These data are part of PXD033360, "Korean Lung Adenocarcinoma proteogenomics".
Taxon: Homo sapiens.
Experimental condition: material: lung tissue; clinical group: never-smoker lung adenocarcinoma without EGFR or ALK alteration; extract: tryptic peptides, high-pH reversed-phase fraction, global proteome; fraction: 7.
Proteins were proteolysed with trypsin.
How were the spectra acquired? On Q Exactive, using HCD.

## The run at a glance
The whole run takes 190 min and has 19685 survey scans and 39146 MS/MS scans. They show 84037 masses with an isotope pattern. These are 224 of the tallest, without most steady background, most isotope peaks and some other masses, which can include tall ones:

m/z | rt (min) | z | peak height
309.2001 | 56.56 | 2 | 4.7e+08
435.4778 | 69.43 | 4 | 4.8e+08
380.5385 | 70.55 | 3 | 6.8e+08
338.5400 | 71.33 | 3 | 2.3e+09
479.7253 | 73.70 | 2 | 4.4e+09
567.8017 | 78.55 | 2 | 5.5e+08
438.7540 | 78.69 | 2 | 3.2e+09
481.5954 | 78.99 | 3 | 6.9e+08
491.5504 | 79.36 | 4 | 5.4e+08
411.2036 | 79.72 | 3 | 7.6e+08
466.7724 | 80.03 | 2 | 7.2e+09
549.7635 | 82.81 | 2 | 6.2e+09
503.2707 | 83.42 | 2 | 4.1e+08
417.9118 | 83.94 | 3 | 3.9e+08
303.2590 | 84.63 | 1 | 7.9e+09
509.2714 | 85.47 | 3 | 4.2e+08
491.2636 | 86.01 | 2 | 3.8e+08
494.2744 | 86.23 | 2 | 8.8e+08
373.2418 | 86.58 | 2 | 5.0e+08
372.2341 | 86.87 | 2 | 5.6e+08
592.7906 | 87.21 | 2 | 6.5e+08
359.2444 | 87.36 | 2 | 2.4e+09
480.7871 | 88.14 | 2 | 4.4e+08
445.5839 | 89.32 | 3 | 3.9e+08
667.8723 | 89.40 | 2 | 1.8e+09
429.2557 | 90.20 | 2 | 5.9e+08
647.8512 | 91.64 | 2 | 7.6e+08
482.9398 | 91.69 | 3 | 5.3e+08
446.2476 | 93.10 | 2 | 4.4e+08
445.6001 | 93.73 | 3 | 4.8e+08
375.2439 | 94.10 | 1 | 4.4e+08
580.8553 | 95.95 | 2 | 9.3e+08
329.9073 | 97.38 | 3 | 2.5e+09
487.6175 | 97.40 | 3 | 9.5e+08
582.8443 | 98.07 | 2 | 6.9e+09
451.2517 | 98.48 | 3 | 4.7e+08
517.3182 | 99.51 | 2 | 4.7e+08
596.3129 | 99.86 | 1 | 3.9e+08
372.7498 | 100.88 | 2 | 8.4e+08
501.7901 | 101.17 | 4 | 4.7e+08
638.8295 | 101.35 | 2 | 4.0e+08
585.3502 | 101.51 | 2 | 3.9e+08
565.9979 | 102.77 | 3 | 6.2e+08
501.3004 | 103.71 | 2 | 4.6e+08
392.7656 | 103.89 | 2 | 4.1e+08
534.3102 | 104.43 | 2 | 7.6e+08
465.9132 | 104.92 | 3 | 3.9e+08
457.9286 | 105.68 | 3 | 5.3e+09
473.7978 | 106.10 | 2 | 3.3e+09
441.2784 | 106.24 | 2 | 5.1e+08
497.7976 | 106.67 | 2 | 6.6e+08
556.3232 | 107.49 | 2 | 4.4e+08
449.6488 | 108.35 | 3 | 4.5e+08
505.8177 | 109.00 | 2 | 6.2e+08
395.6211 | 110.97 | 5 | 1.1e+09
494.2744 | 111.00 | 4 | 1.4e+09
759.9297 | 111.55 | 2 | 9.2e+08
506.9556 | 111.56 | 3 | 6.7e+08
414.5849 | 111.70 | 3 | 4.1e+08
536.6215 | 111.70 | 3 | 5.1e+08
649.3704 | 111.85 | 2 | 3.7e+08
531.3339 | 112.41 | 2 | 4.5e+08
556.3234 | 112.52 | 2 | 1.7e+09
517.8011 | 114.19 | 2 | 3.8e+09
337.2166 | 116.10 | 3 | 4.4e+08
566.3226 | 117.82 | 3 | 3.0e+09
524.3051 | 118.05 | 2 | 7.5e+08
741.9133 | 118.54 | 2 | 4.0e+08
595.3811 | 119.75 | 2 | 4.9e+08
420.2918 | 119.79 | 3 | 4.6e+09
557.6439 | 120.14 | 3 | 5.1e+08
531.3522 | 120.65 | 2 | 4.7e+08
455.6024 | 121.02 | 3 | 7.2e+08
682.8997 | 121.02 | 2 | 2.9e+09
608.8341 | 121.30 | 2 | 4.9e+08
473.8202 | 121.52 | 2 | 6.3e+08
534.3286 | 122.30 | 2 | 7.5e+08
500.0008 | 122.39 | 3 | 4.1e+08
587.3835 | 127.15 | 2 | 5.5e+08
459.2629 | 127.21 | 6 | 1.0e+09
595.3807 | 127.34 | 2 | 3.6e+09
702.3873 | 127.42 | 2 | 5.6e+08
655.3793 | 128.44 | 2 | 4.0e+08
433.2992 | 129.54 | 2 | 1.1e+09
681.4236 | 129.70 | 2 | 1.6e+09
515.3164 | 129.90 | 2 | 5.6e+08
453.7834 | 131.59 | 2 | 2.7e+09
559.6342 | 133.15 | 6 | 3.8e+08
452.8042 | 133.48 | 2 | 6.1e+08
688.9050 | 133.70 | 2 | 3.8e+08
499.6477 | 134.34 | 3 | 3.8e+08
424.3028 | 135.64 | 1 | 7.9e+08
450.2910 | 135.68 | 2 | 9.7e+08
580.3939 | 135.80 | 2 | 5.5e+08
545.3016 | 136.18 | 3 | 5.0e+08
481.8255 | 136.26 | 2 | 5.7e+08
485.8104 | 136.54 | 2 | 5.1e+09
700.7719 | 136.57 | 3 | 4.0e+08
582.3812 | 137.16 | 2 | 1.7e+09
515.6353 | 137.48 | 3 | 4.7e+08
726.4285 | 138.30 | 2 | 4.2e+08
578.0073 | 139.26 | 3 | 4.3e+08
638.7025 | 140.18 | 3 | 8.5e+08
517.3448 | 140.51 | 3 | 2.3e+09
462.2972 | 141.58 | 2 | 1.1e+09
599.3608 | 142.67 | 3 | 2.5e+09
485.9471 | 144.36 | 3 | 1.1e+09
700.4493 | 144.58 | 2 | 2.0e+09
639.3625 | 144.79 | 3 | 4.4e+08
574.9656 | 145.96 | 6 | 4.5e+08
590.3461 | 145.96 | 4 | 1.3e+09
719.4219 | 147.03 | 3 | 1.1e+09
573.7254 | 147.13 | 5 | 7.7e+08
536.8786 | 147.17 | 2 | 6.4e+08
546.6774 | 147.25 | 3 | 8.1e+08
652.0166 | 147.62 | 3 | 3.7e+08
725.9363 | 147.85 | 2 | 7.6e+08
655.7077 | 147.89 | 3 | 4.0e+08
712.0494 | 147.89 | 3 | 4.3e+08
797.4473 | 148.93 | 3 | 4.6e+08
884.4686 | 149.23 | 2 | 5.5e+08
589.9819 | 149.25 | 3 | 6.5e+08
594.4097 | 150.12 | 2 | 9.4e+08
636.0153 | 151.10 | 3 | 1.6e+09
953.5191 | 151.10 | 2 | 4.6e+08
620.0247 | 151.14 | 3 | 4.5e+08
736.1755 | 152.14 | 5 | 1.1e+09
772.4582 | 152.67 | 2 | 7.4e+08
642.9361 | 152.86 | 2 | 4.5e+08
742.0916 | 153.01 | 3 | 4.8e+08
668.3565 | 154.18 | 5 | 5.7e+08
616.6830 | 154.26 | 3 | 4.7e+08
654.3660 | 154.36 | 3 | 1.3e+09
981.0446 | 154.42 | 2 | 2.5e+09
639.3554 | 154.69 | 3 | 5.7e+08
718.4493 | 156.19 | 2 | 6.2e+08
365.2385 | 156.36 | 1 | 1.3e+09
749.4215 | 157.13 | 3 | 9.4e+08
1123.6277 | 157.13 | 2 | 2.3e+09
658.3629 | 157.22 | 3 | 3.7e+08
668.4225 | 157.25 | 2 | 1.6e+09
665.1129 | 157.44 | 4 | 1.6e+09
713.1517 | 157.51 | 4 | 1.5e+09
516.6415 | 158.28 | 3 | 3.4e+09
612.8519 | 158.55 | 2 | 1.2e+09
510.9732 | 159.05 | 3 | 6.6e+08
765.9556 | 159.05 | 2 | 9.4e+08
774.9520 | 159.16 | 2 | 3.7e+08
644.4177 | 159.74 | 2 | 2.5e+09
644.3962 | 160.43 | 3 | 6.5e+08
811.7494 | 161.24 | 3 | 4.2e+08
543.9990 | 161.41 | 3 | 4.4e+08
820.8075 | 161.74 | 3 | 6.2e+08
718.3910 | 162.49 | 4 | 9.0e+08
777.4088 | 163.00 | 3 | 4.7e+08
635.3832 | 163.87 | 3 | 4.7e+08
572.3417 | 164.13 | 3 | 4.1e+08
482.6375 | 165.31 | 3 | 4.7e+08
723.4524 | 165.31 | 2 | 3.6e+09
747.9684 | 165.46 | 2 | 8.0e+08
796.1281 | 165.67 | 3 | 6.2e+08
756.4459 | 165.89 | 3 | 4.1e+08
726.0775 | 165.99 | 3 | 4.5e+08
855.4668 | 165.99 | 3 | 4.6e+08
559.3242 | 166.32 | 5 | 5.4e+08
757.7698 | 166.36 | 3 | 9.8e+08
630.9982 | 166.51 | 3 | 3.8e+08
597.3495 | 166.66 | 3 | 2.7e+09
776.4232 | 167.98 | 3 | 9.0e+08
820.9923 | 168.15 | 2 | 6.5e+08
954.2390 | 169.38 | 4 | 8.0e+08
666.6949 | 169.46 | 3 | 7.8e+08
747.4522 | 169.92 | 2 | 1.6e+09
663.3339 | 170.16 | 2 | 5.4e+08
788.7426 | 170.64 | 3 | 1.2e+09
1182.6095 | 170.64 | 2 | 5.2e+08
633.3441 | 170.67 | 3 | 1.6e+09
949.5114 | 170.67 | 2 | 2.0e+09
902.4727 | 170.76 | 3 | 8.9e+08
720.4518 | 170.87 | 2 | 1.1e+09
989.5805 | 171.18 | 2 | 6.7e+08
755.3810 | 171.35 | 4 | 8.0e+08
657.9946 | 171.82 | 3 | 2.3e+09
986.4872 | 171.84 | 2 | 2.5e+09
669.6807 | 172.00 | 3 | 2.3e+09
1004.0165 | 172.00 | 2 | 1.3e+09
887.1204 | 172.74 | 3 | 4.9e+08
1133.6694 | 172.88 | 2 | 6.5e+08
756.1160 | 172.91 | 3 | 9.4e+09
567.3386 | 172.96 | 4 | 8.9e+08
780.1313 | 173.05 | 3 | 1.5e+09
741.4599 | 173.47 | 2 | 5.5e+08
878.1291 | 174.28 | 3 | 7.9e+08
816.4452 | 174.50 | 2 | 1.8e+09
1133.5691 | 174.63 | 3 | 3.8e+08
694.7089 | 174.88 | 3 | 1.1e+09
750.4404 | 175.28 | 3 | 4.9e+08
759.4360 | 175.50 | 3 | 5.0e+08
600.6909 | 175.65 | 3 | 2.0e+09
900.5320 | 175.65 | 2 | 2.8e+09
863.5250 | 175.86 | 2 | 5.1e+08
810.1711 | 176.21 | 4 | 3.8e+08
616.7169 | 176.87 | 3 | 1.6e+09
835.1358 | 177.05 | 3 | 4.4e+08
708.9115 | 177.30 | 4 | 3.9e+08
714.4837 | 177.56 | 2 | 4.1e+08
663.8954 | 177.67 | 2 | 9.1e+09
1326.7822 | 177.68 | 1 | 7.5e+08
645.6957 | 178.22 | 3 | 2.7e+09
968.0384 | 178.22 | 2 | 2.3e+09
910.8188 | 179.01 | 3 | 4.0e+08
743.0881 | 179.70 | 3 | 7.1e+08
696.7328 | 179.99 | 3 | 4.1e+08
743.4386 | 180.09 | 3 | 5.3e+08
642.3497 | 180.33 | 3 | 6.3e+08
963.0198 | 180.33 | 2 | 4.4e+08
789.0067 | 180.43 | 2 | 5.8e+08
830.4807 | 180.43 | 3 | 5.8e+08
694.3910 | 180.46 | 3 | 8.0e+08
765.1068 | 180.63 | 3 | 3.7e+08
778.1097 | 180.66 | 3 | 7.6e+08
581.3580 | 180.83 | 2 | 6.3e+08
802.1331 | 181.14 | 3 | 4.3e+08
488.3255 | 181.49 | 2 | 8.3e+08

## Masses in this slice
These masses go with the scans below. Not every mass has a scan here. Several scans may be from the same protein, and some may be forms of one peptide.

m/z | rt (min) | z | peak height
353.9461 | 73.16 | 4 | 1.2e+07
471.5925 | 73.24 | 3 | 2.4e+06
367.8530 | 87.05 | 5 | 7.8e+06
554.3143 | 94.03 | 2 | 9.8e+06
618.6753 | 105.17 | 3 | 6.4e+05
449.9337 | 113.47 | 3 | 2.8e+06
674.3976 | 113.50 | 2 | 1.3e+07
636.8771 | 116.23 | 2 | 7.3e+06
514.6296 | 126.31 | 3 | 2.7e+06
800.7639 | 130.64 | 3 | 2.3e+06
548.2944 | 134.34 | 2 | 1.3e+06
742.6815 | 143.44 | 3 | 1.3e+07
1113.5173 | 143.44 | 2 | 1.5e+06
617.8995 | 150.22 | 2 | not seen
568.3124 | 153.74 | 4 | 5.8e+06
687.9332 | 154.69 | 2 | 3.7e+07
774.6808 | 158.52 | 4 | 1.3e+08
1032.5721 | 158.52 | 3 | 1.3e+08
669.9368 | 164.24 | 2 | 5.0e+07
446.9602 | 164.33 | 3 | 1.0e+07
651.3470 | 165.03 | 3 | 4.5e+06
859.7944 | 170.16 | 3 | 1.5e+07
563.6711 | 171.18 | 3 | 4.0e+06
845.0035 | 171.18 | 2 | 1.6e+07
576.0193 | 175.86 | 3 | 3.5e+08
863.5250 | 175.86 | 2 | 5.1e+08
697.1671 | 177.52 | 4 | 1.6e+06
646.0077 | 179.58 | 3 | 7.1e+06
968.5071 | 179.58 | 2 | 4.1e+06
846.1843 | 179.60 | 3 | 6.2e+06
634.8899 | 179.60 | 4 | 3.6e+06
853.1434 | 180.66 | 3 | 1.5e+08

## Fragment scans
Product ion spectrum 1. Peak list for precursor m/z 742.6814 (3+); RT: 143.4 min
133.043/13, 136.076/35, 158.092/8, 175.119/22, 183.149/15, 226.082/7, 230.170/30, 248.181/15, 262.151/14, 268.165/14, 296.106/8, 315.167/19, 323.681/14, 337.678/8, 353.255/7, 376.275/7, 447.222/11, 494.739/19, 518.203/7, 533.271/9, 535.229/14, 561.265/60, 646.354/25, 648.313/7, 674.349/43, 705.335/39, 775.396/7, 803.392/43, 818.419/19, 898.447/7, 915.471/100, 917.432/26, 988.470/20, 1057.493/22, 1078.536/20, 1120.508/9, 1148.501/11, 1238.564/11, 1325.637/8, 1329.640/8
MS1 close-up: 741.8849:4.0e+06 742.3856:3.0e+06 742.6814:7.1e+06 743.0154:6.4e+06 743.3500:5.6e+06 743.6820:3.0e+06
Annotated peaks: 175.119 y1 +R; 535.229 y4 +C(cam)AE; 648.313 y5 +I; 705.335 y6 +G; 818.419 y7 +L; 915.471 y8 +P; 1078.536 y9 +Y; 1238.564 y10 +C(cam); 447.222 b2 +(tmt)-GC(cam); 561.265 b3 +N; 674.349 b4 +I; 803.392 b5 +E; 917.432 b6 +N; 988.470 b7 +A; 1148.501 b8 +C(cam); 158.092 y1-NH3; 518.203 y4-NH3; 898.447 y8-NH3; 533.271 a3; 646.354 a4; 775.396 a5; 1120.508 a8; 268.165 PLG internal; 133.043 imm(C(cam)); 136.076 imm(Y); 230.170 intact tag
Candidate: (tmt)-GC(cam)NIENAC(cam)YPLGIC(cam)AER [confident, 99%]
Protein: Cytidine deaminase (CDA, P32320)

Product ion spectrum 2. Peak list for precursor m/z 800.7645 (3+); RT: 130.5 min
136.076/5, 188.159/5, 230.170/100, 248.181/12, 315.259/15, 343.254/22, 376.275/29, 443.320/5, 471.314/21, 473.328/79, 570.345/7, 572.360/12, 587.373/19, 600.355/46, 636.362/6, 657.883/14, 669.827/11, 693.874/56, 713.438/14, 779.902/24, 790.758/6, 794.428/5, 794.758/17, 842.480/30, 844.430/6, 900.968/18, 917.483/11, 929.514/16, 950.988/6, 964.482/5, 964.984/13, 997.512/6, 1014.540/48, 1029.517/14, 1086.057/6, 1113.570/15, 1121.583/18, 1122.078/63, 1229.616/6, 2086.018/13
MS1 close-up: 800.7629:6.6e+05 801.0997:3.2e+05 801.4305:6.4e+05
Annotated peaks: 376.275 y1 +K(tmt); 473.328 y2 +P; 587.373 y3 +N; 917.483 y6 +SNE; 1014.540 y7 +P; 779.902 y12++; 844.430 y13++ +E; 900.968 y14++ +L; 1029.517 y16++ +QE; 343.254 b1 +(tmt)-L; 471.314 b2 +Q; 600.355 b3 +E; 713.438 b4 +L; 842.480 b5 +E; 929.514 b6 +S; 636.362 b9++ +VSR; 693.874 b10++ +D; 964.482 b15++; 570.345 y3-NH3; 997.512 y7-NH3; 315.259 a1; 443.320 a2; 572.360 a3; 794.758 precursor-H2O+++; 230.170 intact tag
Candidate: (tmt)-LQELESVSRDPSNENPK(tmt) [confident, 99%]
Protein: Antiviral innate immune response receptor RIG-I (RIGI, O95786)

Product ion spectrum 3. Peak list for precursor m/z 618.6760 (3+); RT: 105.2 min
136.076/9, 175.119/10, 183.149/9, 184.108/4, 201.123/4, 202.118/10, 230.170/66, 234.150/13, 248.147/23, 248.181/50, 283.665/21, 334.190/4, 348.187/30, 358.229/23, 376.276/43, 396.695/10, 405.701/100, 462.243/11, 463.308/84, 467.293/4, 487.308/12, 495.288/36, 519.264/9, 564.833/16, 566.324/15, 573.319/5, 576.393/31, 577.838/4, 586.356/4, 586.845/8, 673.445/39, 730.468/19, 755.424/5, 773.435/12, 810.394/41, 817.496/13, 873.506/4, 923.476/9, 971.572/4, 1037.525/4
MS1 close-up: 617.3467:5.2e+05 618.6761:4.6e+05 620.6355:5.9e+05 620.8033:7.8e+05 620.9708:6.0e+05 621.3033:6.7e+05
Annotated peaks: 376.276 y1 +K(tmt); 463.308 y2 +S; 576.393 y3 +L; 673.445 y4 +P; 730.468 y5 +G; 817.496 y6 +S; 358.229 b1 +(tmt)-Q; 495.288 b2 +H; 248.147 b2++; 566.324 b3 +A; 283.665 b3++; 348.187 b4++ +E; 810.394 b5 +D; 405.701 b5++; 923.476 b6 +L; 462.243 b6++; 1037.525 b7 +N; 519.264 b7++; 396.695 b5-H2O++; 467.293 a2; 201.123 LS internal; 230.170 intact tag
Candidate: (tmt)-QHAEDLNSGPLSK(tmt) [confident, 99%]
Protein: Tyrosine-protein kinase Fes/Fps (FES, P07332)

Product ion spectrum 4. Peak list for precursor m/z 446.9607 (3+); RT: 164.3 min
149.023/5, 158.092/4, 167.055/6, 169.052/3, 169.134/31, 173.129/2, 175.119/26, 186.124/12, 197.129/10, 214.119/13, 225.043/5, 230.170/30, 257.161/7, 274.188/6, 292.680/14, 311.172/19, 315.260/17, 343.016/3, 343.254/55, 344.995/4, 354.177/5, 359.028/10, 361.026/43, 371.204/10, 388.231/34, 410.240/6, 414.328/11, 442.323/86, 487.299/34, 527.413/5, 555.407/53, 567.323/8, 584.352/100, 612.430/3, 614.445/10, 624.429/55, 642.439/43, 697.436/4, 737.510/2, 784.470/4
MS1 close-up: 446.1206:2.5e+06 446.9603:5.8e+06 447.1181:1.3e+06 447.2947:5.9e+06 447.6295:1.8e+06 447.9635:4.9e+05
Annotated peaks: 175.119 y1 +R; 274.188 y2 +V; 388.231 y3 +N; 487.299 y4 +V; 584.352 y5 +P; 292.680 y5++; 697.436 y6 +L; 784.470 y7 +S; 343.254 b1 +(tmt)-L; 442.323 b2 +V; 555.407 b3 +L; 642.439 b4 +S; 158.092 y1-NH3; 257.161 y2-NH3; 371.204 y3-NH3; 567.323 y5-NH3; 624.429 b4-H2O; 737.510 b5-H2O; 315.260 a1; 414.328 a2; 527.413 a3; 614.445 a4; 169.134 PV-CO internal; 186.124 VN-CO internal; 197.129 PV internal; 214.119 VN internal; 311.172 PVN internal; 410.240 PVNV internal; 230.170 intact tag
Candidate: (tmt)-LVLSLPVNVR [confident, 99%]
Protein: Isoform 2 of DBH-like monooxygenase protein 1 (MOXD1, Q6UVY6-2) (or a close relative)

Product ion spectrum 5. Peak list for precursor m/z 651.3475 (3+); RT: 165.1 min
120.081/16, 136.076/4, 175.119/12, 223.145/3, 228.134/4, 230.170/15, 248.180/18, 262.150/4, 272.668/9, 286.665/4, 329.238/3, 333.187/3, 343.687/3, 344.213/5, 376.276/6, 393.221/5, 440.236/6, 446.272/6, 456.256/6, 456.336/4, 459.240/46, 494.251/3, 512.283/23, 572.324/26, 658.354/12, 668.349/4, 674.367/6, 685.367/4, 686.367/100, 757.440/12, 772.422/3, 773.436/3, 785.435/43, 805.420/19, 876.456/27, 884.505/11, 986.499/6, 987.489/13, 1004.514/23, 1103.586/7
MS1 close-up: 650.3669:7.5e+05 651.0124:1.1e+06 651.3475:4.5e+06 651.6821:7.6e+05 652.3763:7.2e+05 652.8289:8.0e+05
Annotated peaks: 175.119 y1 +R; 262.150 y2 +S; 333.187 y3 +A; 446.272 y4 +L; 344.213 b1 +(tmt)-N; 459.240 b2 +D; 572.324 b3 +I; 686.367 b4 +N; 785.435 b5 +V; 884.505 b6 +V; 658.354 y6-CH4SO; 805.420 y7-CH4SO; 876.456 y8-CH4SO; 1004.514 y9-CH4SO; 1103.586 y10-CH4SO; 757.440 a5; 228.134 IN internal; 120.081 imm(F); 230.170 intact tag
Candidate: (tmt)-NDINVVQAFEM(ox)LASR [fairly confident, 90%]
Protein: Ras-related protein Rab-7b (RAB7B, Q96AH8)

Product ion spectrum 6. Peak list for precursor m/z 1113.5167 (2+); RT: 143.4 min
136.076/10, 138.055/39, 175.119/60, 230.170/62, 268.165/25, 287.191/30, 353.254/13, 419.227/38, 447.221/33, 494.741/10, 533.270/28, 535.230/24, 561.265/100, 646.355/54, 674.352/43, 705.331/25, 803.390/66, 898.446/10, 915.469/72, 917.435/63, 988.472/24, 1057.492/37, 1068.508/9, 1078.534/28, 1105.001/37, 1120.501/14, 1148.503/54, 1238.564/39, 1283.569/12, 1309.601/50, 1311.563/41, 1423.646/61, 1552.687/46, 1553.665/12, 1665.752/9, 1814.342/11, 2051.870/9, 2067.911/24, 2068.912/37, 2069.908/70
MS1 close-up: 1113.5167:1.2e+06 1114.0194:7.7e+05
Same neutral mass as scan 1, in a different charge state and at about the same time. Shared peaks include that scan's b7, b8, y1, y4, y6, y8, y9 and y10.
Annotated peaks: 175.119 y1 +R; 535.230 y4 +C(cam)AE; 705.331 y6 +GI; 915.469 y8 +PL; 1078.534 y9 +Y; 1238.564 y10 +C(cam); 1309.601 y11 +A; 1423.646 y12 +N; 1552.687 y13 +E; 287.191 b1 +(tmt)-G; 447.221 b2 +C(cam); 561.265 b3 +N; 674.352 b4 +I; 803.390 b5 +E; 917.435 b6 +N; 988.472 b7 +A; 1148.503 b8 +C(cam); 1311.563 b9 +Y; 898.446 y8-NH3; 419.227 a2; 533.270 a3; 646.355 a4; 1120.501 a8; 1283.569 a9; 1105.001 precursor-NH3++; 268.165 PLG internal; 136.076 imm(Y); 230.170 intact tag
Candidate: (tmt)-GC(cam)NIENAC(cam)YPLGIC(cam)AER [confident, 99%]
Protein: Cytidine deaminase (CDA, P32320)

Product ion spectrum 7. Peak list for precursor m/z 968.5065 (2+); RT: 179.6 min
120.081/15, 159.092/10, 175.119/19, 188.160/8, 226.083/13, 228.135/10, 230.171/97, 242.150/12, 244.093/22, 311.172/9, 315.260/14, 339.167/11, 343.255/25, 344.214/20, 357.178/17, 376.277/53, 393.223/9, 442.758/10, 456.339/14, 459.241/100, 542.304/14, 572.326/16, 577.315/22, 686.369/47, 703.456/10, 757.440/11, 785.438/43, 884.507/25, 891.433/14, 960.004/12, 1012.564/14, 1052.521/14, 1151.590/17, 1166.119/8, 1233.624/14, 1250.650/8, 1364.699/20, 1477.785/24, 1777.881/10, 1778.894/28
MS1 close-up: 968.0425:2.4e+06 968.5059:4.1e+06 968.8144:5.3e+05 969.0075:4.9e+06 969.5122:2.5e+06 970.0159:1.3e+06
Compared with scan 5, the neutral mass is about 16.02 Da lighter. Recurring here: that scan's b1, b2, b3, b4, b5, b6 and y1.
Annotated peaks: 175.119 y1 +R; 577.315 y5; 1052.521 y9; 1151.590 y10 +V; 1250.650 y11 +V; 1364.699 y12 +N; 1477.785 y13 +I; 344.214 b1 +(tmt)-N; 459.241 b2 +D; 572.326 b3 +I; 686.369 b4 +N; 785.438 b5 +V; 884.507 b6 +V; 1012.564 b7 +Q; 1233.624 y11-NH3; 757.440 a5; 960.004 precursor-NH3++; 228.135 IN internal; 120.081 imm(F); 230.171 intact tag
Candidate: (tmt)-NDINVVQAFEMLASR [fairly confident, 90%]
Protein: Ras-related protein Rab-7b (RAB7B, Q96AH8)

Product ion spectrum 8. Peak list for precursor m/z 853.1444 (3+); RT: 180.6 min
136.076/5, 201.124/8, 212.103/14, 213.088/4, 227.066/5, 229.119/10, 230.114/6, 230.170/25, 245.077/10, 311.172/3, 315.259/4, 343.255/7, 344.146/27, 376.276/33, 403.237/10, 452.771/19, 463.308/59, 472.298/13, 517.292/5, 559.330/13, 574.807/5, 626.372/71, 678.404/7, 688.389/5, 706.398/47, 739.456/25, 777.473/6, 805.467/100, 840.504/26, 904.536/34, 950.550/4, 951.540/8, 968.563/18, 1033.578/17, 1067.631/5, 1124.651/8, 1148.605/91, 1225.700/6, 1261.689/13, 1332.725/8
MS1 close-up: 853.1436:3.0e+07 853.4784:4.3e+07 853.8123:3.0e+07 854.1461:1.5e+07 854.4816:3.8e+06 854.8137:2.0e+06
Annotated peaks: 376.276 y1 +K(tmt); 463.308 y2 +S; 626.372 y3 +Y; 739.456 y4 +L; 840.504 y5 +T; 968.563 y6 +Q; 1067.631 y7 +V; 1124.651 y8 +G; 1225.700 y9 +T; 343.255 b1 +(tmt)-I; 472.298 b2 +E; 559.330 b3 +S; 706.398 b4 +F; 805.467 b5 +V; 904.536 b6 +V; 1033.578 b7 +E; 1148.605 b8 +D; 1261.689 b9 +I; 1332.725 b10 +A; 950.550 y6-H2O; 951.540 y6-NH3; 688.389 b4-H2O; 315.259 a1; 678.404 a4; 777.473 a5; 201.124 VE-CO internal; 212.103 QT-H2O internal; 227.066 ED-H2O internal; 229.119 VE internal; 230.114 QT internal; 245.077 ED internal; 344.146 VED internal; 136.076 imm(Y); 230.170 intact tag
Candidate: (tmt)-IESFVVEDIATGVQTLYSK(tmt) [confident, 99%]
Protein: Antiviral innate immune response receptor RIG-I (RIGI, O95786)

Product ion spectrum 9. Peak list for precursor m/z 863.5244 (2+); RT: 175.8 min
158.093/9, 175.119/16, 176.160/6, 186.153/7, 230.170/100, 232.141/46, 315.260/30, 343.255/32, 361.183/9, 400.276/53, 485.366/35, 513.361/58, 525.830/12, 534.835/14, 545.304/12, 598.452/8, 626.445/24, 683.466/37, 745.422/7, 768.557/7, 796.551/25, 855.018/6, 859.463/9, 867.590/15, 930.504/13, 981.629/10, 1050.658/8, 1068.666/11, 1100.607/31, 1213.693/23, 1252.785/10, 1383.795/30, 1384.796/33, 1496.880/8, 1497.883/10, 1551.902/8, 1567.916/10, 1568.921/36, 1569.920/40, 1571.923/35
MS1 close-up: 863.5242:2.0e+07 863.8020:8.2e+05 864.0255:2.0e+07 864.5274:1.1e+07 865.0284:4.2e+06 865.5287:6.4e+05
Annotated peaks: 175.119 y1 +R; 232.141 y2 +G; 361.183 y3 +E; 545.304 y5 +AI; 745.422 y7 +SL; 859.463 y8 +N; 930.504 y9 +A; 1100.607 y11 +GL; 1213.693 y12 +L; 1383.795 y14 +GL; 343.255 b1 +(tmt)-L; 400.276 b2 +G; 513.361 b3 +L; 626.445 b4 +L; 683.466 b5 +G; 796.551 b6 +L; 867.590 b7 +A; 981.629 b8 +N; 1068.666 b9 +S; 1252.785 b11 +LA; 158.093 y1-NH3; 1050.658 b9-H2O; 315.260 a1; 485.366 a3; 598.452 a4; 768.557 a6; 855.018 precursor-NH3++; 230.170 intact tag; 1384.796 y14 isotope
Candidate: (tmt)-LGLLGLANSLAIEGR [confident, 99%]
Protein: Peroxisomal multifunctional enzyme type 2 (HSD17B4, P51659)

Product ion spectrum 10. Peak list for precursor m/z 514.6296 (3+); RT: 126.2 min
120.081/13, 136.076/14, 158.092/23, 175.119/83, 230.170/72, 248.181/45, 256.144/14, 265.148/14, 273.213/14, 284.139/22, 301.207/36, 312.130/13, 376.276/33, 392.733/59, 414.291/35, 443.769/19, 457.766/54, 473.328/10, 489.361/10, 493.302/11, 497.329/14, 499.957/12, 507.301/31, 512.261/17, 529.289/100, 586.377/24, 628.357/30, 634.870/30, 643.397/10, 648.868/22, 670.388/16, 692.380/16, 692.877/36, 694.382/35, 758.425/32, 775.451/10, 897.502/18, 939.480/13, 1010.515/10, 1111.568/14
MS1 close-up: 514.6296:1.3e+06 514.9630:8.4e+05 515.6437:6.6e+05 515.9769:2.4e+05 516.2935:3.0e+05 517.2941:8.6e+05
Annotated peaks: 175.119 y1 +R; 529.289 y4 +PWA; 265.148 y4++; 628.357 y5 +V; 392.733 y6++ +R; 301.207 b1 +(tmt)-A; 414.291 b2 +L; 586.377 b4 +TA; 643.397 b5 +G; 758.425 b6 +D; 457.766 b7++ +R; 507.301 b8++ +V; 648.868 b10++ +PW; 158.092 y1-NH3; 512.261 y4-NH3; 939.480 y8-NH3; 1010.515 y9-NH3; 1111.568 y10-NH3; 497.329 b3-H2O; 897.502 b7-NH3; 273.213 a1; 256.144 PW-CO internal; 284.139 PW internal; 230.170 intact tag
Candidate: (tmt)-ALTAGDRVPWAR [confident, 99%]
Protein: Carnitine O-palmitoyltransferase 1, liver isoform (CPT1A, P50416)

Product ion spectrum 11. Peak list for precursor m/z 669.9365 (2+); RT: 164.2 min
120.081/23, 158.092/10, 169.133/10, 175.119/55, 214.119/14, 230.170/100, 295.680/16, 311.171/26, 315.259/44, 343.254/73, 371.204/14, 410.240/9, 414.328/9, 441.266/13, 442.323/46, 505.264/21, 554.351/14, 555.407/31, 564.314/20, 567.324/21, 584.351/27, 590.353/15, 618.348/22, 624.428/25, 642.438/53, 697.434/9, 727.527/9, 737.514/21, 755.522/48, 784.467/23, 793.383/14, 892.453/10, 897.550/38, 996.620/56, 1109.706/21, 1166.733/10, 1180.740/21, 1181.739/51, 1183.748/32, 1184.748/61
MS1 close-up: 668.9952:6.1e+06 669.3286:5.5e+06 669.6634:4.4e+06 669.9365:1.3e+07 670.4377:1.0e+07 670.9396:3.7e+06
Same neutral mass as scan 4, in a different charge state and at about the same time. The peaks in common include that scan's b1, b2, b3, b4, y1, y5, y6 and y7.
Annotated peaks: 175.119 y1 +R; 584.351 y5; 697.434 y6 +L; 784.467 y7 +S; 897.550 y8 +L; 996.620 y9 +V; 343.254 b1 +(tmt)-L; 442.323 b2 +V; 555.407 b3 +L; 642.438 b4 +S; 755.522 b5 +L; 158.092 y1-NH3; 371.204 y3-NH3; 567.324 y5-NH3; 624.428 b4-H2O; 737.514 b5-H2O; 315.259 a1; 414.328 a2; 727.527 a5; 214.119 VN internal; 311.171 PVN internal; 410.240 PVNV internal; 230.170 intact tag
Candidate: (tmt)-LVLSLPVNVR [confident, 99%]
Protein: Isoform 2 of DBH-like monooxygenase protein 1 (MOXD1, Q6UVY6-2) (or a close relative)

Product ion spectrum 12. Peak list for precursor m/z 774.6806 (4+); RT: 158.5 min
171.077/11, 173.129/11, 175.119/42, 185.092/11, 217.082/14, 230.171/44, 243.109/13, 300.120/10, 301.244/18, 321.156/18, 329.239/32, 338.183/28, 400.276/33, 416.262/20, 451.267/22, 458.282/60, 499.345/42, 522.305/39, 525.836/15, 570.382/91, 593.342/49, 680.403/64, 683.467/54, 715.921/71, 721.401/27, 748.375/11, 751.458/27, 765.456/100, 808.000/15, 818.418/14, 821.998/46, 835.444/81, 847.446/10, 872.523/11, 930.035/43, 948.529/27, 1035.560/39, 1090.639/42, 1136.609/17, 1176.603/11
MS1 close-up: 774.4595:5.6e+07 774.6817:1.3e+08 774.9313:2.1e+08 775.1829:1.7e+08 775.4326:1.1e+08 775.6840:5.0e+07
Annotated peaks: 175.119 y1 +R; 338.183 y2 +Y; 451.267 y3 +L; 522.305 y4 +A; 593.342 y5 +A; 721.401 y6 +Q; 835.444 y7 +N; 948.529 y8 +L; 1035.560 y9 +S; 1136.609 y10 +T; 329.239 b1 +(tmt)-V; 400.276 b2 +A; 499.345 b3 +V; 570.382 b4 +A; 683.467 b5 +I; 525.836 b8++ +PNR; 680.403 b11++ +PPD; 715.921 b12++ +A; 765.456 b13++ +V; 821.998 b14++ +L; 872.523 b15++ +T; 930.035 b16++ +D; 321.156 y2-NH3; 818.418 y7-NH3; 301.244 a1; 217.082 TD internal; 243.109 NQ internal; 230.171 intact tag
Candidate: (tmt)-VAVAIPNRPPDAVLTDTTSLNQAALYR [confident, 99%]
Protein: Peroxisomal multifunctional enzyme type 2 (HSD17B4, P51659)

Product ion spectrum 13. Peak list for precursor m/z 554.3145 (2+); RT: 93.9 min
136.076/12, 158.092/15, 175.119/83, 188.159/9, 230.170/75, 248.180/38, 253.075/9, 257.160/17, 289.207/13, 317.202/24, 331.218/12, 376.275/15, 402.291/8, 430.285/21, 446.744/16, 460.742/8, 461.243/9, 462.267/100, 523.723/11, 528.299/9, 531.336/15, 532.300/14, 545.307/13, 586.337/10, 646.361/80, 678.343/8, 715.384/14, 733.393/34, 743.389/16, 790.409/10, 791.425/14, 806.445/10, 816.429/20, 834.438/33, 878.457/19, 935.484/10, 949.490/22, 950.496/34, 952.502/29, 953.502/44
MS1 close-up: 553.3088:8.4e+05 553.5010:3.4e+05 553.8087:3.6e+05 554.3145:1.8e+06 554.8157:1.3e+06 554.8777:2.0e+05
Annotated peaks: 175.119 y1 +R; 462.267 y4 +STV; 678.343 y6 +TD; 791.425 y7 +I; 317.202 b1 +(tmt)-S; 430.285 b2 +I; 531.336 b3 +T; 646.361 b4 +D; 733.393 b5 +S; 834.438 b6 +T; 158.092 y1-NH3; 257.160 y2-NH3; 715.384 b5-H2O; 816.429 b6-H2O; 289.207 a1; 402.291 a2; 806.445 a6; 545.307 precursor-H2O++; 230.170 intact tag
Candidate: (tmt)-SITDSTVR [confident, 99%]
Protein: Isoform 2 of DBH-like monooxygenase protein 1 (MOXD1, Q6UVY6-2) (or a close relative)

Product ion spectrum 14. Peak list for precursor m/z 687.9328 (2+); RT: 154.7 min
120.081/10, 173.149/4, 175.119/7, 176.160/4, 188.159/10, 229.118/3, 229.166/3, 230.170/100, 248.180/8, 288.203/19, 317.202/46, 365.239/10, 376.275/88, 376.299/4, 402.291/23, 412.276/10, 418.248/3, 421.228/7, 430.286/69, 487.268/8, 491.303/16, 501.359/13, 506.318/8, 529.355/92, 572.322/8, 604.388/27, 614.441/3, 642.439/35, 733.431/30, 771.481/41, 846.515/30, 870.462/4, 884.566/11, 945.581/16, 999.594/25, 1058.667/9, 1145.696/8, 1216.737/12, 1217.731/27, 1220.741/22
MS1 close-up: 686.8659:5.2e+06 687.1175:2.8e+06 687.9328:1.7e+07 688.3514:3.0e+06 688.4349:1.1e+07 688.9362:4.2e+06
Annotated peaks: 376.275 y1 +K(tmt); 491.303 y2 +D; 604.388 y3 +L; 733.431 y4 +E; 846.515 y5 +I; 945.581 y6 +V; 1058.667 y7 +L; 317.202 b1 +(tmt)-S; 430.286 b2 +L; 529.355 b3 +V; 642.439 b4 +I; 771.481 b5 +E; 884.566 b6 +L; 999.594 b7 +D; 412.276 b2-H2O; 402.291 a2; 501.359 a3; 614.441 a4; 229.118 LD internal; 230.170 intact tag
Candidate: (tmt)-SLVIELDK(tmt) [confident, 99%]
Protein: SWI/SNF-related matrix-associated actin-dependent regulator of chromatin subfamily D member 1 (SMARCD1, Q96GM5) (or a close relative)

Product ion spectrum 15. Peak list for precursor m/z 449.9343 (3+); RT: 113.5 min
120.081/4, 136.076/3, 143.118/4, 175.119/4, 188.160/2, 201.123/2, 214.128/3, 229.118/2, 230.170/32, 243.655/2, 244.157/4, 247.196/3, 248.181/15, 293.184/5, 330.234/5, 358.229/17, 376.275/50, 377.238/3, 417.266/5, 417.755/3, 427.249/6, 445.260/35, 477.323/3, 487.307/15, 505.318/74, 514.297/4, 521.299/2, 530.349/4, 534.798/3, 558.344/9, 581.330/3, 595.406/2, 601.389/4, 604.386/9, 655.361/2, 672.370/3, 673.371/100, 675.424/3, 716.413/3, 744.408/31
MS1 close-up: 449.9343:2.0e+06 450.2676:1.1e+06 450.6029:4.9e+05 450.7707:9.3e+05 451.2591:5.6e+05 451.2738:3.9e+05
Annotated peaks: 376.275 y1 +K(tmt); 505.318 y2 +E; 604.386 y3 +V; 675.424 y4 +A; 358.229 b1 +(tmt)-Q; 445.260 b2 +S; 558.344 b3 +L; 673.371 b4 +D; 744.408 b5 +A; 487.307 y2-H2O; 244.157 y2-H2O++; 427.249 b2-H2O; 655.361 b4-H2O; 330.234 a1; 417.266 a2; 530.349 a3; 716.413 a5; 201.123 SL internal; 229.118 LD internal; 230.170 intact tag
Candidate: (tmt)-QSLDAVEK(tmt) [confident, 99%]
Protein: Carnitine O-palmitoyltransferase 1, liver isoform (CPT1A, P50416)

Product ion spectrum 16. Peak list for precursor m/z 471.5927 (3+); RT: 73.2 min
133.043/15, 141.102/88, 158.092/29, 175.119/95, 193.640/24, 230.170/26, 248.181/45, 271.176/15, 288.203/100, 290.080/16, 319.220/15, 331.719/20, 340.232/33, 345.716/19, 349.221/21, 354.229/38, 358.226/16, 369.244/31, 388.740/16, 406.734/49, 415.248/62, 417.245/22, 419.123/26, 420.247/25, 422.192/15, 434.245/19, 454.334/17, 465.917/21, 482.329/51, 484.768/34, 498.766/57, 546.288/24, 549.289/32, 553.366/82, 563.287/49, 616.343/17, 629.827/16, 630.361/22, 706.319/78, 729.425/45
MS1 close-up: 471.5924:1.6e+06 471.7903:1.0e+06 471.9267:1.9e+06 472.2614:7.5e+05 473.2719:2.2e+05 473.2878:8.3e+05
Annotated peaks: 175.119 y1 +R; 288.203 y2 +L; 417.245 y3 +E; 546.288 y4 +E; 706.319 y5 +C(cam); 422.192 y6++ +H; 193.640 b1++ +(tmt)-R; 354.229 b4++ +LAH; 434.245 b5++ +C(cam); 498.766 b6++ +E; 563.287 b7++ +E; 158.092 y1-NH3; 271.176 y2-NH3; 482.329 b2-NH3; 553.366 b3-NH3; 345.716 b4-NH3++; 465.917 precursor-NH3+++; 290.080 C(cam)E internal; 419.123 C(cam)EE internal; 133.043 imm(C(cam)); 230.170 intact tag
Candidate: (tmt)-RLAHC(cam)EELR [confident, 99%]
Protein: Eukaryotic translation initiation factor 5B (EIF5B, O60841)

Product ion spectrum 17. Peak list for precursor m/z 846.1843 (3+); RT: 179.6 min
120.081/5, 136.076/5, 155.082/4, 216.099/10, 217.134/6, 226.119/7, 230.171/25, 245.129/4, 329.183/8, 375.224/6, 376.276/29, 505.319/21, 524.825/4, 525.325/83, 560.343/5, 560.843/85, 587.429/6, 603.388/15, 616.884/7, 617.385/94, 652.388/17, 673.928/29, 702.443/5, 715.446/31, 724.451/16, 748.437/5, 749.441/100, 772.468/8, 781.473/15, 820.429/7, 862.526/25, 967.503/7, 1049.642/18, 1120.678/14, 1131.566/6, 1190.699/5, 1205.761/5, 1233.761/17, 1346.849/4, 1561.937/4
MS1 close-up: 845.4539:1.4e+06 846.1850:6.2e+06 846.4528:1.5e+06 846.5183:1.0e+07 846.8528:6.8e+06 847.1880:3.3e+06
Annotated peaks: 376.276 y1 +K(tmt); 505.319 y2 +E; 652.388 y3 +F; 749.441 y4 +P; 375.224 y4++; 862.526 y5 +L; 1190.699 y8 +TNI; 587.429 b1 +(tmt)-K(tmt); 1049.642 b5; 525.325 b5++; 1120.678 b6 +A; 560.843 b6++; 1233.761 b7 +L; 617.385 b7++; 1346.849 b8 +I; 673.928 b8++; 724.451 b9++ +T; 1561.937 b10 +N; 781.473 b10++; 715.446 b9-H2O++; 772.468 b10-H2O++; 1205.761 a7; 216.099 TN internal; 217.134 PF-CO internal; 245.129 PF internal; 329.183 ITN internal; 120.081 imm(F); 230.171 intact tag
Candidate: (tmt)-K(tmt)FSLDALITNILPFEK(tmt) [confident, 99%]
Protein: Alcohol dehydrogenase 1C (ADH1C, P00326)

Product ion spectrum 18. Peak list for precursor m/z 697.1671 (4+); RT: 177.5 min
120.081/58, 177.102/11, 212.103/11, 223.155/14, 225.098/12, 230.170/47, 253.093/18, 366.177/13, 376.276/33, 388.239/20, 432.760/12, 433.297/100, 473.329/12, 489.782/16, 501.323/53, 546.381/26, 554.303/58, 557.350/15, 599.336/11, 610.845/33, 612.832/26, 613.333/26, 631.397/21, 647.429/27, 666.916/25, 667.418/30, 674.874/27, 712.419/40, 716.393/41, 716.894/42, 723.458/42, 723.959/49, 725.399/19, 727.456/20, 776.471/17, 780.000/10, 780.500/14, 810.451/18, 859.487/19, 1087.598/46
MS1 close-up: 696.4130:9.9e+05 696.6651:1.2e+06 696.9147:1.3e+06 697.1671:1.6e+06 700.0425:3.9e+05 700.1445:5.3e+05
Annotated peaks: 376.276 y1 +K(tmt); 631.397 y7++; 666.916 y8++ +A; 723.458 y9++ +I; 780.000 y10++ +I; 388.239 b2 +(tmt)-AS; 501.323 b3 +L; 712.419 b5 +PN; 859.487 b6 +F; 1087.598 b8 +LD; 612.832 b9++ +H; 473.329 a3; 366.177 LDH internal; 120.081 imm(F); 230.170 intact tag; 613.333 b9++ isotope; 667.418 y8++ isotope; 723.959 y9++ isotope; 780.500 y10++ isotope
Candidate: (tmt)-ASLPNFLDHIIASVVENK(tmt)K(tmt) via the M+3 peak [confident, 99%]
Protein: Lysine-specific demethylase 3B (KDM3B, Q7LBC6)

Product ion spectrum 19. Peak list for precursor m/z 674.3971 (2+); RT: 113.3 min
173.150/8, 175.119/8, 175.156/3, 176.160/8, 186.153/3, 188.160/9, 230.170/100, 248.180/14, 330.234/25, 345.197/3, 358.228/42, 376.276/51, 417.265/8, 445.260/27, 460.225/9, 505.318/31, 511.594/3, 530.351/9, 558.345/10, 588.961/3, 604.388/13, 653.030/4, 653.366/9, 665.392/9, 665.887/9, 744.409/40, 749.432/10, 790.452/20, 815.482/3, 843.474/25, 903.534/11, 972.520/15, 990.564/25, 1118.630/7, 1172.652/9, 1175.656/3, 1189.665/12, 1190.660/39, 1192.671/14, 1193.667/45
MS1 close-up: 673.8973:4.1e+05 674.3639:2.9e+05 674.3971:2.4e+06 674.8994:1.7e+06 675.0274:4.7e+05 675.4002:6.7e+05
The same neutral mass as scan 15, in a different charge state and at about the same time. The peaks in common include that scan's b1, b2, b3, b5, y1, y2 and y3.
Annotated peaks: 376.276 y1 +K(tmt); 505.318 y2 +E; 604.388 y3 +V; 790.452 y5 +DA; 903.534 y6 +L; 990.564 y7 +S; 358.228 b1 +(tmt)-Q; 445.260 b2 +S; 558.345 b3 +L; 744.409 b5 +DA; 843.474 b6 +V; 972.520 b7 +E; 330.234 a1; 417.265 a2; 530.351 a3; 815.482 a6; 665.392 precursor-H2O++; 665.887 precursor-NH3++; 230.170 intact tag
Candidate: (tmt)-QSLDAVEK(tmt) [confident, 98%]
Protein: Carnitine O-palmitoyltransferase 1, liver isoform (CPT1A, P50416)

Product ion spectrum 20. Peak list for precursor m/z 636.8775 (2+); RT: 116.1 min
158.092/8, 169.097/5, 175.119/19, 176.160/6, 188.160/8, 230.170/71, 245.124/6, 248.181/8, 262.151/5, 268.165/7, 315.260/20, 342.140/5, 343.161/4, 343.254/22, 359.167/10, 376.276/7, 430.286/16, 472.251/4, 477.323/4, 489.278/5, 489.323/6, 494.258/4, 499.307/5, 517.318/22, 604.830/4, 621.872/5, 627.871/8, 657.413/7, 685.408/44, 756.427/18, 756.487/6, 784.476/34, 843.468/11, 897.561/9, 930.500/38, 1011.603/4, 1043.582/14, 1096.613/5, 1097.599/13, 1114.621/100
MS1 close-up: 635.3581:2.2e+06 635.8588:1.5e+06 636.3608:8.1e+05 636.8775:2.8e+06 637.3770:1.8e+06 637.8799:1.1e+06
Annotated peaks: 175.119 y1 +R; 262.151 y2 +S; 489.278 y4 +IN; 843.468 y8; 930.500 y9 +S; 343.254 b1 +(tmt)-L; 430.286 b2 +S; 517.318 b3 +S; 685.408 b5 +PA; 784.476 b6 +V; 897.561 b7 +I; 1011.603 b8 +N; 158.092 y1-NH3; 245.124 y2-NH3; 359.167 y3-NH3; 472.251 y4-NH3; 499.307 b3-H2O; 315.260 a1; 489.323 a3; 657.413 a5; 756.487 a6; 627.871 precursor-H2O++; 169.097 PA internal; 268.165 PAV internal; 343.161 SSPA internal; 230.170 intact tag
Candidate: (tmt)-LSSPAVINSR [confident, 99%]
Protein: Trypsin-2 (PRSS2, P07478)

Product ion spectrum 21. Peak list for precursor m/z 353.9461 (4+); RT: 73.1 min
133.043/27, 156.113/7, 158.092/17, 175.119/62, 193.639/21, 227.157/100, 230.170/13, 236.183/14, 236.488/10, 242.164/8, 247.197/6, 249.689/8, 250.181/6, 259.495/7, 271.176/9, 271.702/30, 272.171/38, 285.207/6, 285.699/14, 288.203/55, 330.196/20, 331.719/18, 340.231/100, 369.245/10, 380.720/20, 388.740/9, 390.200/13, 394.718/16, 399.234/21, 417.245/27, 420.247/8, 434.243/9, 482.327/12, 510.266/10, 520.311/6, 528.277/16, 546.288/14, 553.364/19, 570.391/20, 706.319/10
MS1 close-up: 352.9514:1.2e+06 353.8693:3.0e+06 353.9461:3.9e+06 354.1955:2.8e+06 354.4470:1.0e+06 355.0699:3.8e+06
Same neutral mass as scan 16, at another charge and at about the same time. Recurring here: that scan's b1++, b5++, y1, y2, y3, y4 and y5.
Annotated peaks: 175.119 y1 +R; 288.203 y2 +L; 417.245 y3 +E; 546.288 y4 +E; 706.319 y5 +C(cam); 193.639 b1++ +(tmt)-R; 250.181 b2++ +L; 570.391 b3 +A; 285.699 b3++; 236.488 b4+++ +H; 434.243 b5++ +C(cam); 158.092 y1-NH3; 271.176 y2-NH3; 399.234 y3-H2O; 528.277 y4-H2O; 482.327 b2-NH3; 553.364 b3-NH3; 133.043 imm(C(cam)); 230.170 intact tag
Candidate: (tmt)-RLAHC(cam)EELR [confident, 99%]
Protein: Eukaryotic translation initiation factor 5B (EIF5B, O60841)

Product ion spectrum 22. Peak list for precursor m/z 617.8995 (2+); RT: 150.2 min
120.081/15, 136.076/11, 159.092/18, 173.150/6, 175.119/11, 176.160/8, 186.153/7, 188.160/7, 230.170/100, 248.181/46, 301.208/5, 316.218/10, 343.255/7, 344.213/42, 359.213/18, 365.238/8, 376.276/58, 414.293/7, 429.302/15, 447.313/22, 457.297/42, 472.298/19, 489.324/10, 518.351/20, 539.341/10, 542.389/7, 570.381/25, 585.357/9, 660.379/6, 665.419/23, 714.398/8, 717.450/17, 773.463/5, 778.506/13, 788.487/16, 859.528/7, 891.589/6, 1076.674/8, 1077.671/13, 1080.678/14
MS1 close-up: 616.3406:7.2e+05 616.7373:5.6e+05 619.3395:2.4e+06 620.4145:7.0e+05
Annotated peaks: 376.276 y1 +K(tmt); 447.313 y2 +A; 518.351 y3 +A; 665.419 y4 +F; 778.506 y5 +L; 891.589 y6 +L; 344.213 b1 +(tmt)-N; 457.297 b2 +L; 570.381 b3 +L; 717.450 b4 +F; 788.487 b5 +A; 859.528 b6 +A; 316.218 a1; 429.302 a2; 542.389 a3; 120.081 imm(F); 230.170 intact tag
Candidate: (tmt)-NLLFAAK(tmt) [confident, 99%]
Protein: Small subunit processome component 20 homolog (UTP20, O75691)

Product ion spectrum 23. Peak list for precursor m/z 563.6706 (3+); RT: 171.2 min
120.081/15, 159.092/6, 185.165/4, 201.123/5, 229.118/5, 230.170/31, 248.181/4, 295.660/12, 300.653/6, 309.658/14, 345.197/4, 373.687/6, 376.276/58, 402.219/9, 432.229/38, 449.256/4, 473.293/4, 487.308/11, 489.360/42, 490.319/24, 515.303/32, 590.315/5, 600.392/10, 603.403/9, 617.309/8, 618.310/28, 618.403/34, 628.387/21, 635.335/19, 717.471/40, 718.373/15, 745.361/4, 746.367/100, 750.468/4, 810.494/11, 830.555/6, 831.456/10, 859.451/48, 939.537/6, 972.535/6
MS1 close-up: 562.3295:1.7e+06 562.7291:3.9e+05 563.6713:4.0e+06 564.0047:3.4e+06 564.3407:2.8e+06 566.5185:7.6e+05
Annotated peaks: 376.276 y1 +K(tmt); 489.360 y2 +L; 618.403 y3 +E; 717.471 y4 +V; 830.555 y5 +I; 432.229 b2 +(tmt)-SD; 618.310 b3 +W; 746.367 b4 +Q; 859.451 b5 +L; 972.535 b6 +I; 600.392 y3-H2O; 590.315 a3; 718.373 a4; 831.456 a5; 201.123 VE-CO internal; 229.118 VE internal; 159.092 imm(W); 230.170 intact tag
Candidate: (tmt)-SDWQLIVELK(tmt) [confident, 99%]
Protein: Eukaryotic translation initiation factor 5B (EIF5B, O60841)

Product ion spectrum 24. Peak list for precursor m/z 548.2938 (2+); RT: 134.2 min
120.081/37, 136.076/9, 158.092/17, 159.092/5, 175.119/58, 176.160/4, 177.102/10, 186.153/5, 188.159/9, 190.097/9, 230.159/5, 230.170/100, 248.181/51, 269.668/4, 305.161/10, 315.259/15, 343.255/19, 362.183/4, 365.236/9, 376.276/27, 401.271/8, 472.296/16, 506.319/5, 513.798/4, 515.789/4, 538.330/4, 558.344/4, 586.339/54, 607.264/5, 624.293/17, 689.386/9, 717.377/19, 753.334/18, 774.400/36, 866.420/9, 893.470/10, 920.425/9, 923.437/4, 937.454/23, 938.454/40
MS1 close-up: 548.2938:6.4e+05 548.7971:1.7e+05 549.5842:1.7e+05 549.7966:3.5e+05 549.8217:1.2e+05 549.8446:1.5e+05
Annotated peaks: 175.119 y1 +R; 624.293 y5; 753.334 y6 +E; 343.255 b1 +(tmt)-L; 472.296 b2 +E; 586.339 b3 +N; 717.377 b4 +M; 774.400 b5 +G; 158.092 y1-NH3; 305.161 y2-NH3; 362.183 y3-NH3; 607.264 y5-NH3; 315.259 a1; 558.344 a3; 689.386 a4; 120.081 imm(F); 230.170 intact tag
Candidate: (tmt)-LENMGFR [confident, 99%]
Protein: Trafficking protein particle complex subunit 6B (TRAPPC6B, Q86SZ2)

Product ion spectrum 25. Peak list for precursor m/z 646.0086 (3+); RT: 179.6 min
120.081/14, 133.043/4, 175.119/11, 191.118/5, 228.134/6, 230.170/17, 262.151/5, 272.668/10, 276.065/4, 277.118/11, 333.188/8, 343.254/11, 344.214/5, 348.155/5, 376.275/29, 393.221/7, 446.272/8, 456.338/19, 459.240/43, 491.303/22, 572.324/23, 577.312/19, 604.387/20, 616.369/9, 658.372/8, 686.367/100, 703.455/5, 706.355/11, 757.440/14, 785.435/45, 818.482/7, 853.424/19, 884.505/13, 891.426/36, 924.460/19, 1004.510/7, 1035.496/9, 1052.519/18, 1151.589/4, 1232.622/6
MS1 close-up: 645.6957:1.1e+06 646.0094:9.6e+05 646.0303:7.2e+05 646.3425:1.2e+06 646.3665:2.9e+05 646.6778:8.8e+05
Same neutral mass as scan 7, at another charge and at about the same time. The peaks in common include scan 7's b3, b4, b5, b6, y1, y5, y9 and y10.
Annotated peaks: 175.119 y1 +R; 262.151 y2 +S; 333.188 y3 +A; 446.272 y4 +L; 577.312 y5 +M; 706.355 y6 +E; 853.424 y7 +F; 924.460 y8 +A; 1052.519 y9 +Q; 1151.589 y10 +V; 344.214 b1 +(tmt)-N; 459.240 b2 +D; 572.324 b3 +I; 686.367 b4 +N; 785.435 b5 +V; 884.505 b6 +V; 1035.496 y9-NH3; 658.372 a4; 757.440 a5; 228.134 IN internal; 277.118 FE internal; 348.155 AFE internal; 120.081 imm(F); 230.170 intact tag
Candidate: (tmt)-NDINVVQAFEMLASR [confident, 99%]
Protein: Ras-related protein Rab-7b (RAB7B, Q96AH8)
Likely also present: (tmt)-LIC(cam)C(cam)DILDVLDK(tmt)/3 at m/z 645.69, with 376.275 y1; 456.338 b2; 491.303 y2; 604.387 y3; 616.369 b3; 703.455 y4; 818.482 y5; 891.426 b5; 1004.510 b6; 1232.622 b8

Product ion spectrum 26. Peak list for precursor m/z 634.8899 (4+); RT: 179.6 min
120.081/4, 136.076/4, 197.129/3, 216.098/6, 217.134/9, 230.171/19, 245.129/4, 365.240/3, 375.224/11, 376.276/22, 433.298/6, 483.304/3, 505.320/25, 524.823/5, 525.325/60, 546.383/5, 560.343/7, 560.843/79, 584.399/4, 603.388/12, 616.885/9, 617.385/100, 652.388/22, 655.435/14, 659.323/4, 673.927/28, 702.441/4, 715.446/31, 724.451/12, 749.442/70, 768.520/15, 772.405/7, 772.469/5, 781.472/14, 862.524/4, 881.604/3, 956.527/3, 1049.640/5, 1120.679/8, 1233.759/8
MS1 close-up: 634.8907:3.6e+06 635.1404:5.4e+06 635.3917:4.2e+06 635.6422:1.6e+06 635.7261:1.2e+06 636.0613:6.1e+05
Same neutral mass as scan 17, at another charge and at about the same time. Shared peaks include scan 17's b9++, b10++, y1, y2, y3, y4, y4++ and y5.
Annotated peaks: 376.276 y1 +K(tmt); 505.320 y2 +E; 652.388 y3 +F; 749.442 y4 +P; 375.224 y4++; 862.524 y5 +L; 1049.640 b5; 525.325 b5++; 1120.679 b6 +A; 560.843 b6++; 1233.759 b7 +L; 617.385 b7++; 673.927 b8++ +I; 724.451 b9++ +T; 781.472 b10++ +N; 715.446 b9-H2O++; 772.469 b10-H2O++; 216.098 TN internal; 217.134 PF-CO internal; 245.129 PF internal; 120.081 imm(F); 230.171 intact tag
Candidate: (tmt)-K(tmt)FSLDALITNILPFEK(tmt) [confident, 99%]
Protein: Alcohol dehydrogenase 1C (ADH1C, P00326)

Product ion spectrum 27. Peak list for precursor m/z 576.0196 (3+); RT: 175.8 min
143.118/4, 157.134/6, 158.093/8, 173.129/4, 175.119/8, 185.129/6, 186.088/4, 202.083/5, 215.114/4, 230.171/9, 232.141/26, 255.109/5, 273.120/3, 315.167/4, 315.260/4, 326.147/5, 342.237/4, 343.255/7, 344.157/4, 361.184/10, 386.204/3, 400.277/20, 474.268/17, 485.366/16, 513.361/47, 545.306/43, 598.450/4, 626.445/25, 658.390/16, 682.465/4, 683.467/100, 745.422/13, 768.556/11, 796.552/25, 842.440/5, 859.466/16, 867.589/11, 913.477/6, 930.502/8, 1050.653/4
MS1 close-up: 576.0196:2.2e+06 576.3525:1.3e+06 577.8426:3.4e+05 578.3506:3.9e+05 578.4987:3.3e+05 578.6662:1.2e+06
Same neutral mass as scan 9, in a different charge state and at about the same time. The peaks in common include that scan's b7, y1, y2, y3, y5, y7, y8 and y9.
Annotated peaks: 175.119 y1 +R; 232.141 y2 +G; 361.184 y3 +E; 474.268 y4 +I; 545.306 y5 +A; 658.390 y6 +L; 745.422 y7 +S; 859.466 y8 +N; 930.502 y9 +A; 343.255 b1 +(tmt)-L; 400.277 b2 +G; 513.361 b3 +L; 626.445 b4 +L; 683.467 b5 +G; 796.552 b6 +L; 867.589 b7 +A; 158.093 y1-NH3; 215.114 y2-NH3; 344.157 y3-NH3; 842.440 y8-NH3; 913.477 y9-NH3; 1050.653 b9-H2O; 315.260 a1; 485.366 a3; 598.450 a4; 768.556 a6; 157.134 LA-CO internal; 185.129 LA internal; 186.088 AN internal; 202.083 NS internal; 255.109 ANS-H2O internal; 273.120 ANS internal; 315.167 NSL internal; 386.204 LANS internal; 230.171 intact tag
Candidate: (tmt)-LGLLGLANSLAIEGR [confident, 99%]
Protein: Peroxisomal multifunctional enzyme type 2 (HSD17B4, P51659)

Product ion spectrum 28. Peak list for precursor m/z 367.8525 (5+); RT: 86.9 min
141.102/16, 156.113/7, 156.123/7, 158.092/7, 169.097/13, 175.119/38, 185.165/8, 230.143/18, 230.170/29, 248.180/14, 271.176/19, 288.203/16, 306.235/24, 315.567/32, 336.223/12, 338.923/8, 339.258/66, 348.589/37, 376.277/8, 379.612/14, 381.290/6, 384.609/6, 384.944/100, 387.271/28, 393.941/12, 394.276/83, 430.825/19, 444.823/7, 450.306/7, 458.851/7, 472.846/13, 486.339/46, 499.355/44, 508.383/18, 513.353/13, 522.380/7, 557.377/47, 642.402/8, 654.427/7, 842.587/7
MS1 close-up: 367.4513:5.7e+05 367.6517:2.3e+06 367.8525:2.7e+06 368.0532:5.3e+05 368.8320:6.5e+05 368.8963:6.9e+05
Annotated peaks: 175.119 y1 +R; 288.203 y2 +I; 387.271 y3 +V; 486.339 y4 +V; 557.377 y5 +A; 654.427 y6 +P; 472.846 b2++ +(tmt)-K(tmt)K(tmt); 315.567 b2+++; 522.380 b3++ +V; 348.589 b3+++; 394.276 b4+++ +H; 450.306 b6+++ +PA; 158.092 y1-NH3; 271.176 y2-NH3; 141.102 PA-CO internal; 169.097 PA internal; 230.170 intact tag
Candidate: (tmt)-K(tmt)K(tmt)VHPAVVIR via the M+1 peak [confident, 99%]
Protein: Large ribosomal subunit protein uL14 (RPL23, P62829)

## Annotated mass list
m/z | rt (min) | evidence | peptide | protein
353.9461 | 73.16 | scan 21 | (tmt)-RLAHC(cam)EELR | EIF5B
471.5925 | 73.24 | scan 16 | (tmt)-RLAHC(cam)EELR | EIF5B
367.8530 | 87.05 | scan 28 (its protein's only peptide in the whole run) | (tmt)-K(tmt)K(tmt)VHPAVVIR via the M+1 peak | RPL23 (rests on one peptide)
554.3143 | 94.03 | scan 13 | (tmt)-SITDSTVR | MOXD1 (or a close relative)
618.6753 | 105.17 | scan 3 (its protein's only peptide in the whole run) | (tmt)-QHAEDLNSGPLSK(tmt) | FES (rests on one peptide)
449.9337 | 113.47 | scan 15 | (tmt)-QSLDAVEK(tmt) | CPT1A
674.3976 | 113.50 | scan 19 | (tmt)-QSLDAVEK(tmt) | CPT1A
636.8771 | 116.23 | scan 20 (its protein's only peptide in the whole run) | (tmt)-LSSPAVINSR | PRSS2 (rests on one peptide)
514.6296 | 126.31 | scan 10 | (tmt)-ALTAGDRVPWAR | CPT1A
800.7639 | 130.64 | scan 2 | (tmt)-LQELESVSRDPSNENPK(tmt) | RIGI
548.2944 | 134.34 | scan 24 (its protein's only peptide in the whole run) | (tmt)-LENMGFR | TRAPPC6B (rests on one peptide)
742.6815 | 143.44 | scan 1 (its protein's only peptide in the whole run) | (tmt)-GC(cam)NIENAC(cam)YPLGIC(cam)AER | CDA (rests on one peptide)
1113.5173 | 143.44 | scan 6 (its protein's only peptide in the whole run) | (tmt)-GC(cam)NIENAC(cam)YPLGIC(cam)AER | CDA (rests on one peptide)
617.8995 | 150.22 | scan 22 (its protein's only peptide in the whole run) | (tmt)-NLLFAAK(tmt) | UTP20 (rests on one peptide)
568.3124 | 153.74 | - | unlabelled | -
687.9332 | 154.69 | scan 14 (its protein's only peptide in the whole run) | (tmt)-SLVIELDK(tmt) | SMARCD1 (or a close relative) (rests on one peptide)
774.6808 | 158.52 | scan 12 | (tmt)-VAVAIPNRPPDAVLTDTTSLNQAALYR | HSD17B4
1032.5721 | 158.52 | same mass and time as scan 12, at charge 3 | (tmt)-VAVAIPNRPPDAVLTDTTSLNQAALYR | HSD17B4
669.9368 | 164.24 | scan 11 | (tmt)-LVLSLPVNVR | MOXD1 (or a close relative)
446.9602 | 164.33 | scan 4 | (tmt)-LVLSLPVNVR | MOXD1 (or a close relative)
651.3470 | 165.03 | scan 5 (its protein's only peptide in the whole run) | (tmt)-NDINVVQAFEM(ox)LASR | RAB7B (rests on one peptide)
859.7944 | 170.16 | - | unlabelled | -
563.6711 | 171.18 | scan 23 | (tmt)-SDWQLIVELK(tmt) | EIF5B
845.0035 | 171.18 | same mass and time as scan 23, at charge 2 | (tmt)-SDWQLIVELK(tmt) | EIF5B
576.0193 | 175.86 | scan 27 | (tmt)-LGLLGLANSLAIEGR | HSD17B4
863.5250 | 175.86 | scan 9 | (tmt)-LGLLGLANSLAIEGR | HSD17B4
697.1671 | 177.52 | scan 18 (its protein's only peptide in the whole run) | (tmt)-ASLPNFLDHIIASVVENK(tmt)K(tmt) via the M+3 peak | KDM3B (rests on one peptide)
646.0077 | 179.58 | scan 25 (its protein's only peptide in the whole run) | (tmt)-NDINVVQAFEMLASR | RAB7B (rests on one peptide)
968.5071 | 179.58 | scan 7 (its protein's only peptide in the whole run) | (tmt)-NDINVVQAFEMLASR | RAB7B (rests on one peptide)
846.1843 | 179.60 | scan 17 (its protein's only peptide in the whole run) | (tmt)-K(tmt)FSLDALITNILPFEK(tmt) | ADH1C (rests on one peptide)
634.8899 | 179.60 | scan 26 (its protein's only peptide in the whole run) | (tmt)-K(tmt)FSLDALITNILPFEK(tmt) | ADH1C (rests on one peptide)
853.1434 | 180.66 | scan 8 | (tmt)-IESFVVEDIATGVQTLYSK(tmt) | RIGI

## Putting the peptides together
- Scans 2 and 8: 2 peptides of Antiviral innate immune response receptor RIG-I (RIGI, O95786). These scans cover residues 594-610 and 889-907 of its 925 residues.
- Scans 4, 11 and 13: 2 peptides of Isoform 2 of DBH-like monooxygenase protein 1 (MOXD1, Q6UVY6-2). These scans cover residues 67-74 and 472-481 of its 545 residues. Each could also come from a close relative.
- Scans 9, 12 and 27: 2 peptides of Peroxisomal multifunctional enzyme type 2 (HSD17B4, P51659). These scans cover residues 169-183 and 480-506 of its 736 residues.
- Scans 10, 15 and 19: 2 peptides of Carnitine O-palmitoyltransferase 1, liver isoform (CPT1A, P50416). These scans cover residues 382-393 and 406-413 of its 773 residues.
- Scans 16, 21 and 23: 2 peptides of Eukaryotic translation initiation factor 5B (EIF5B, O60841). These scans cover residues 849-857 and 1205-1214 of its 1220 residues.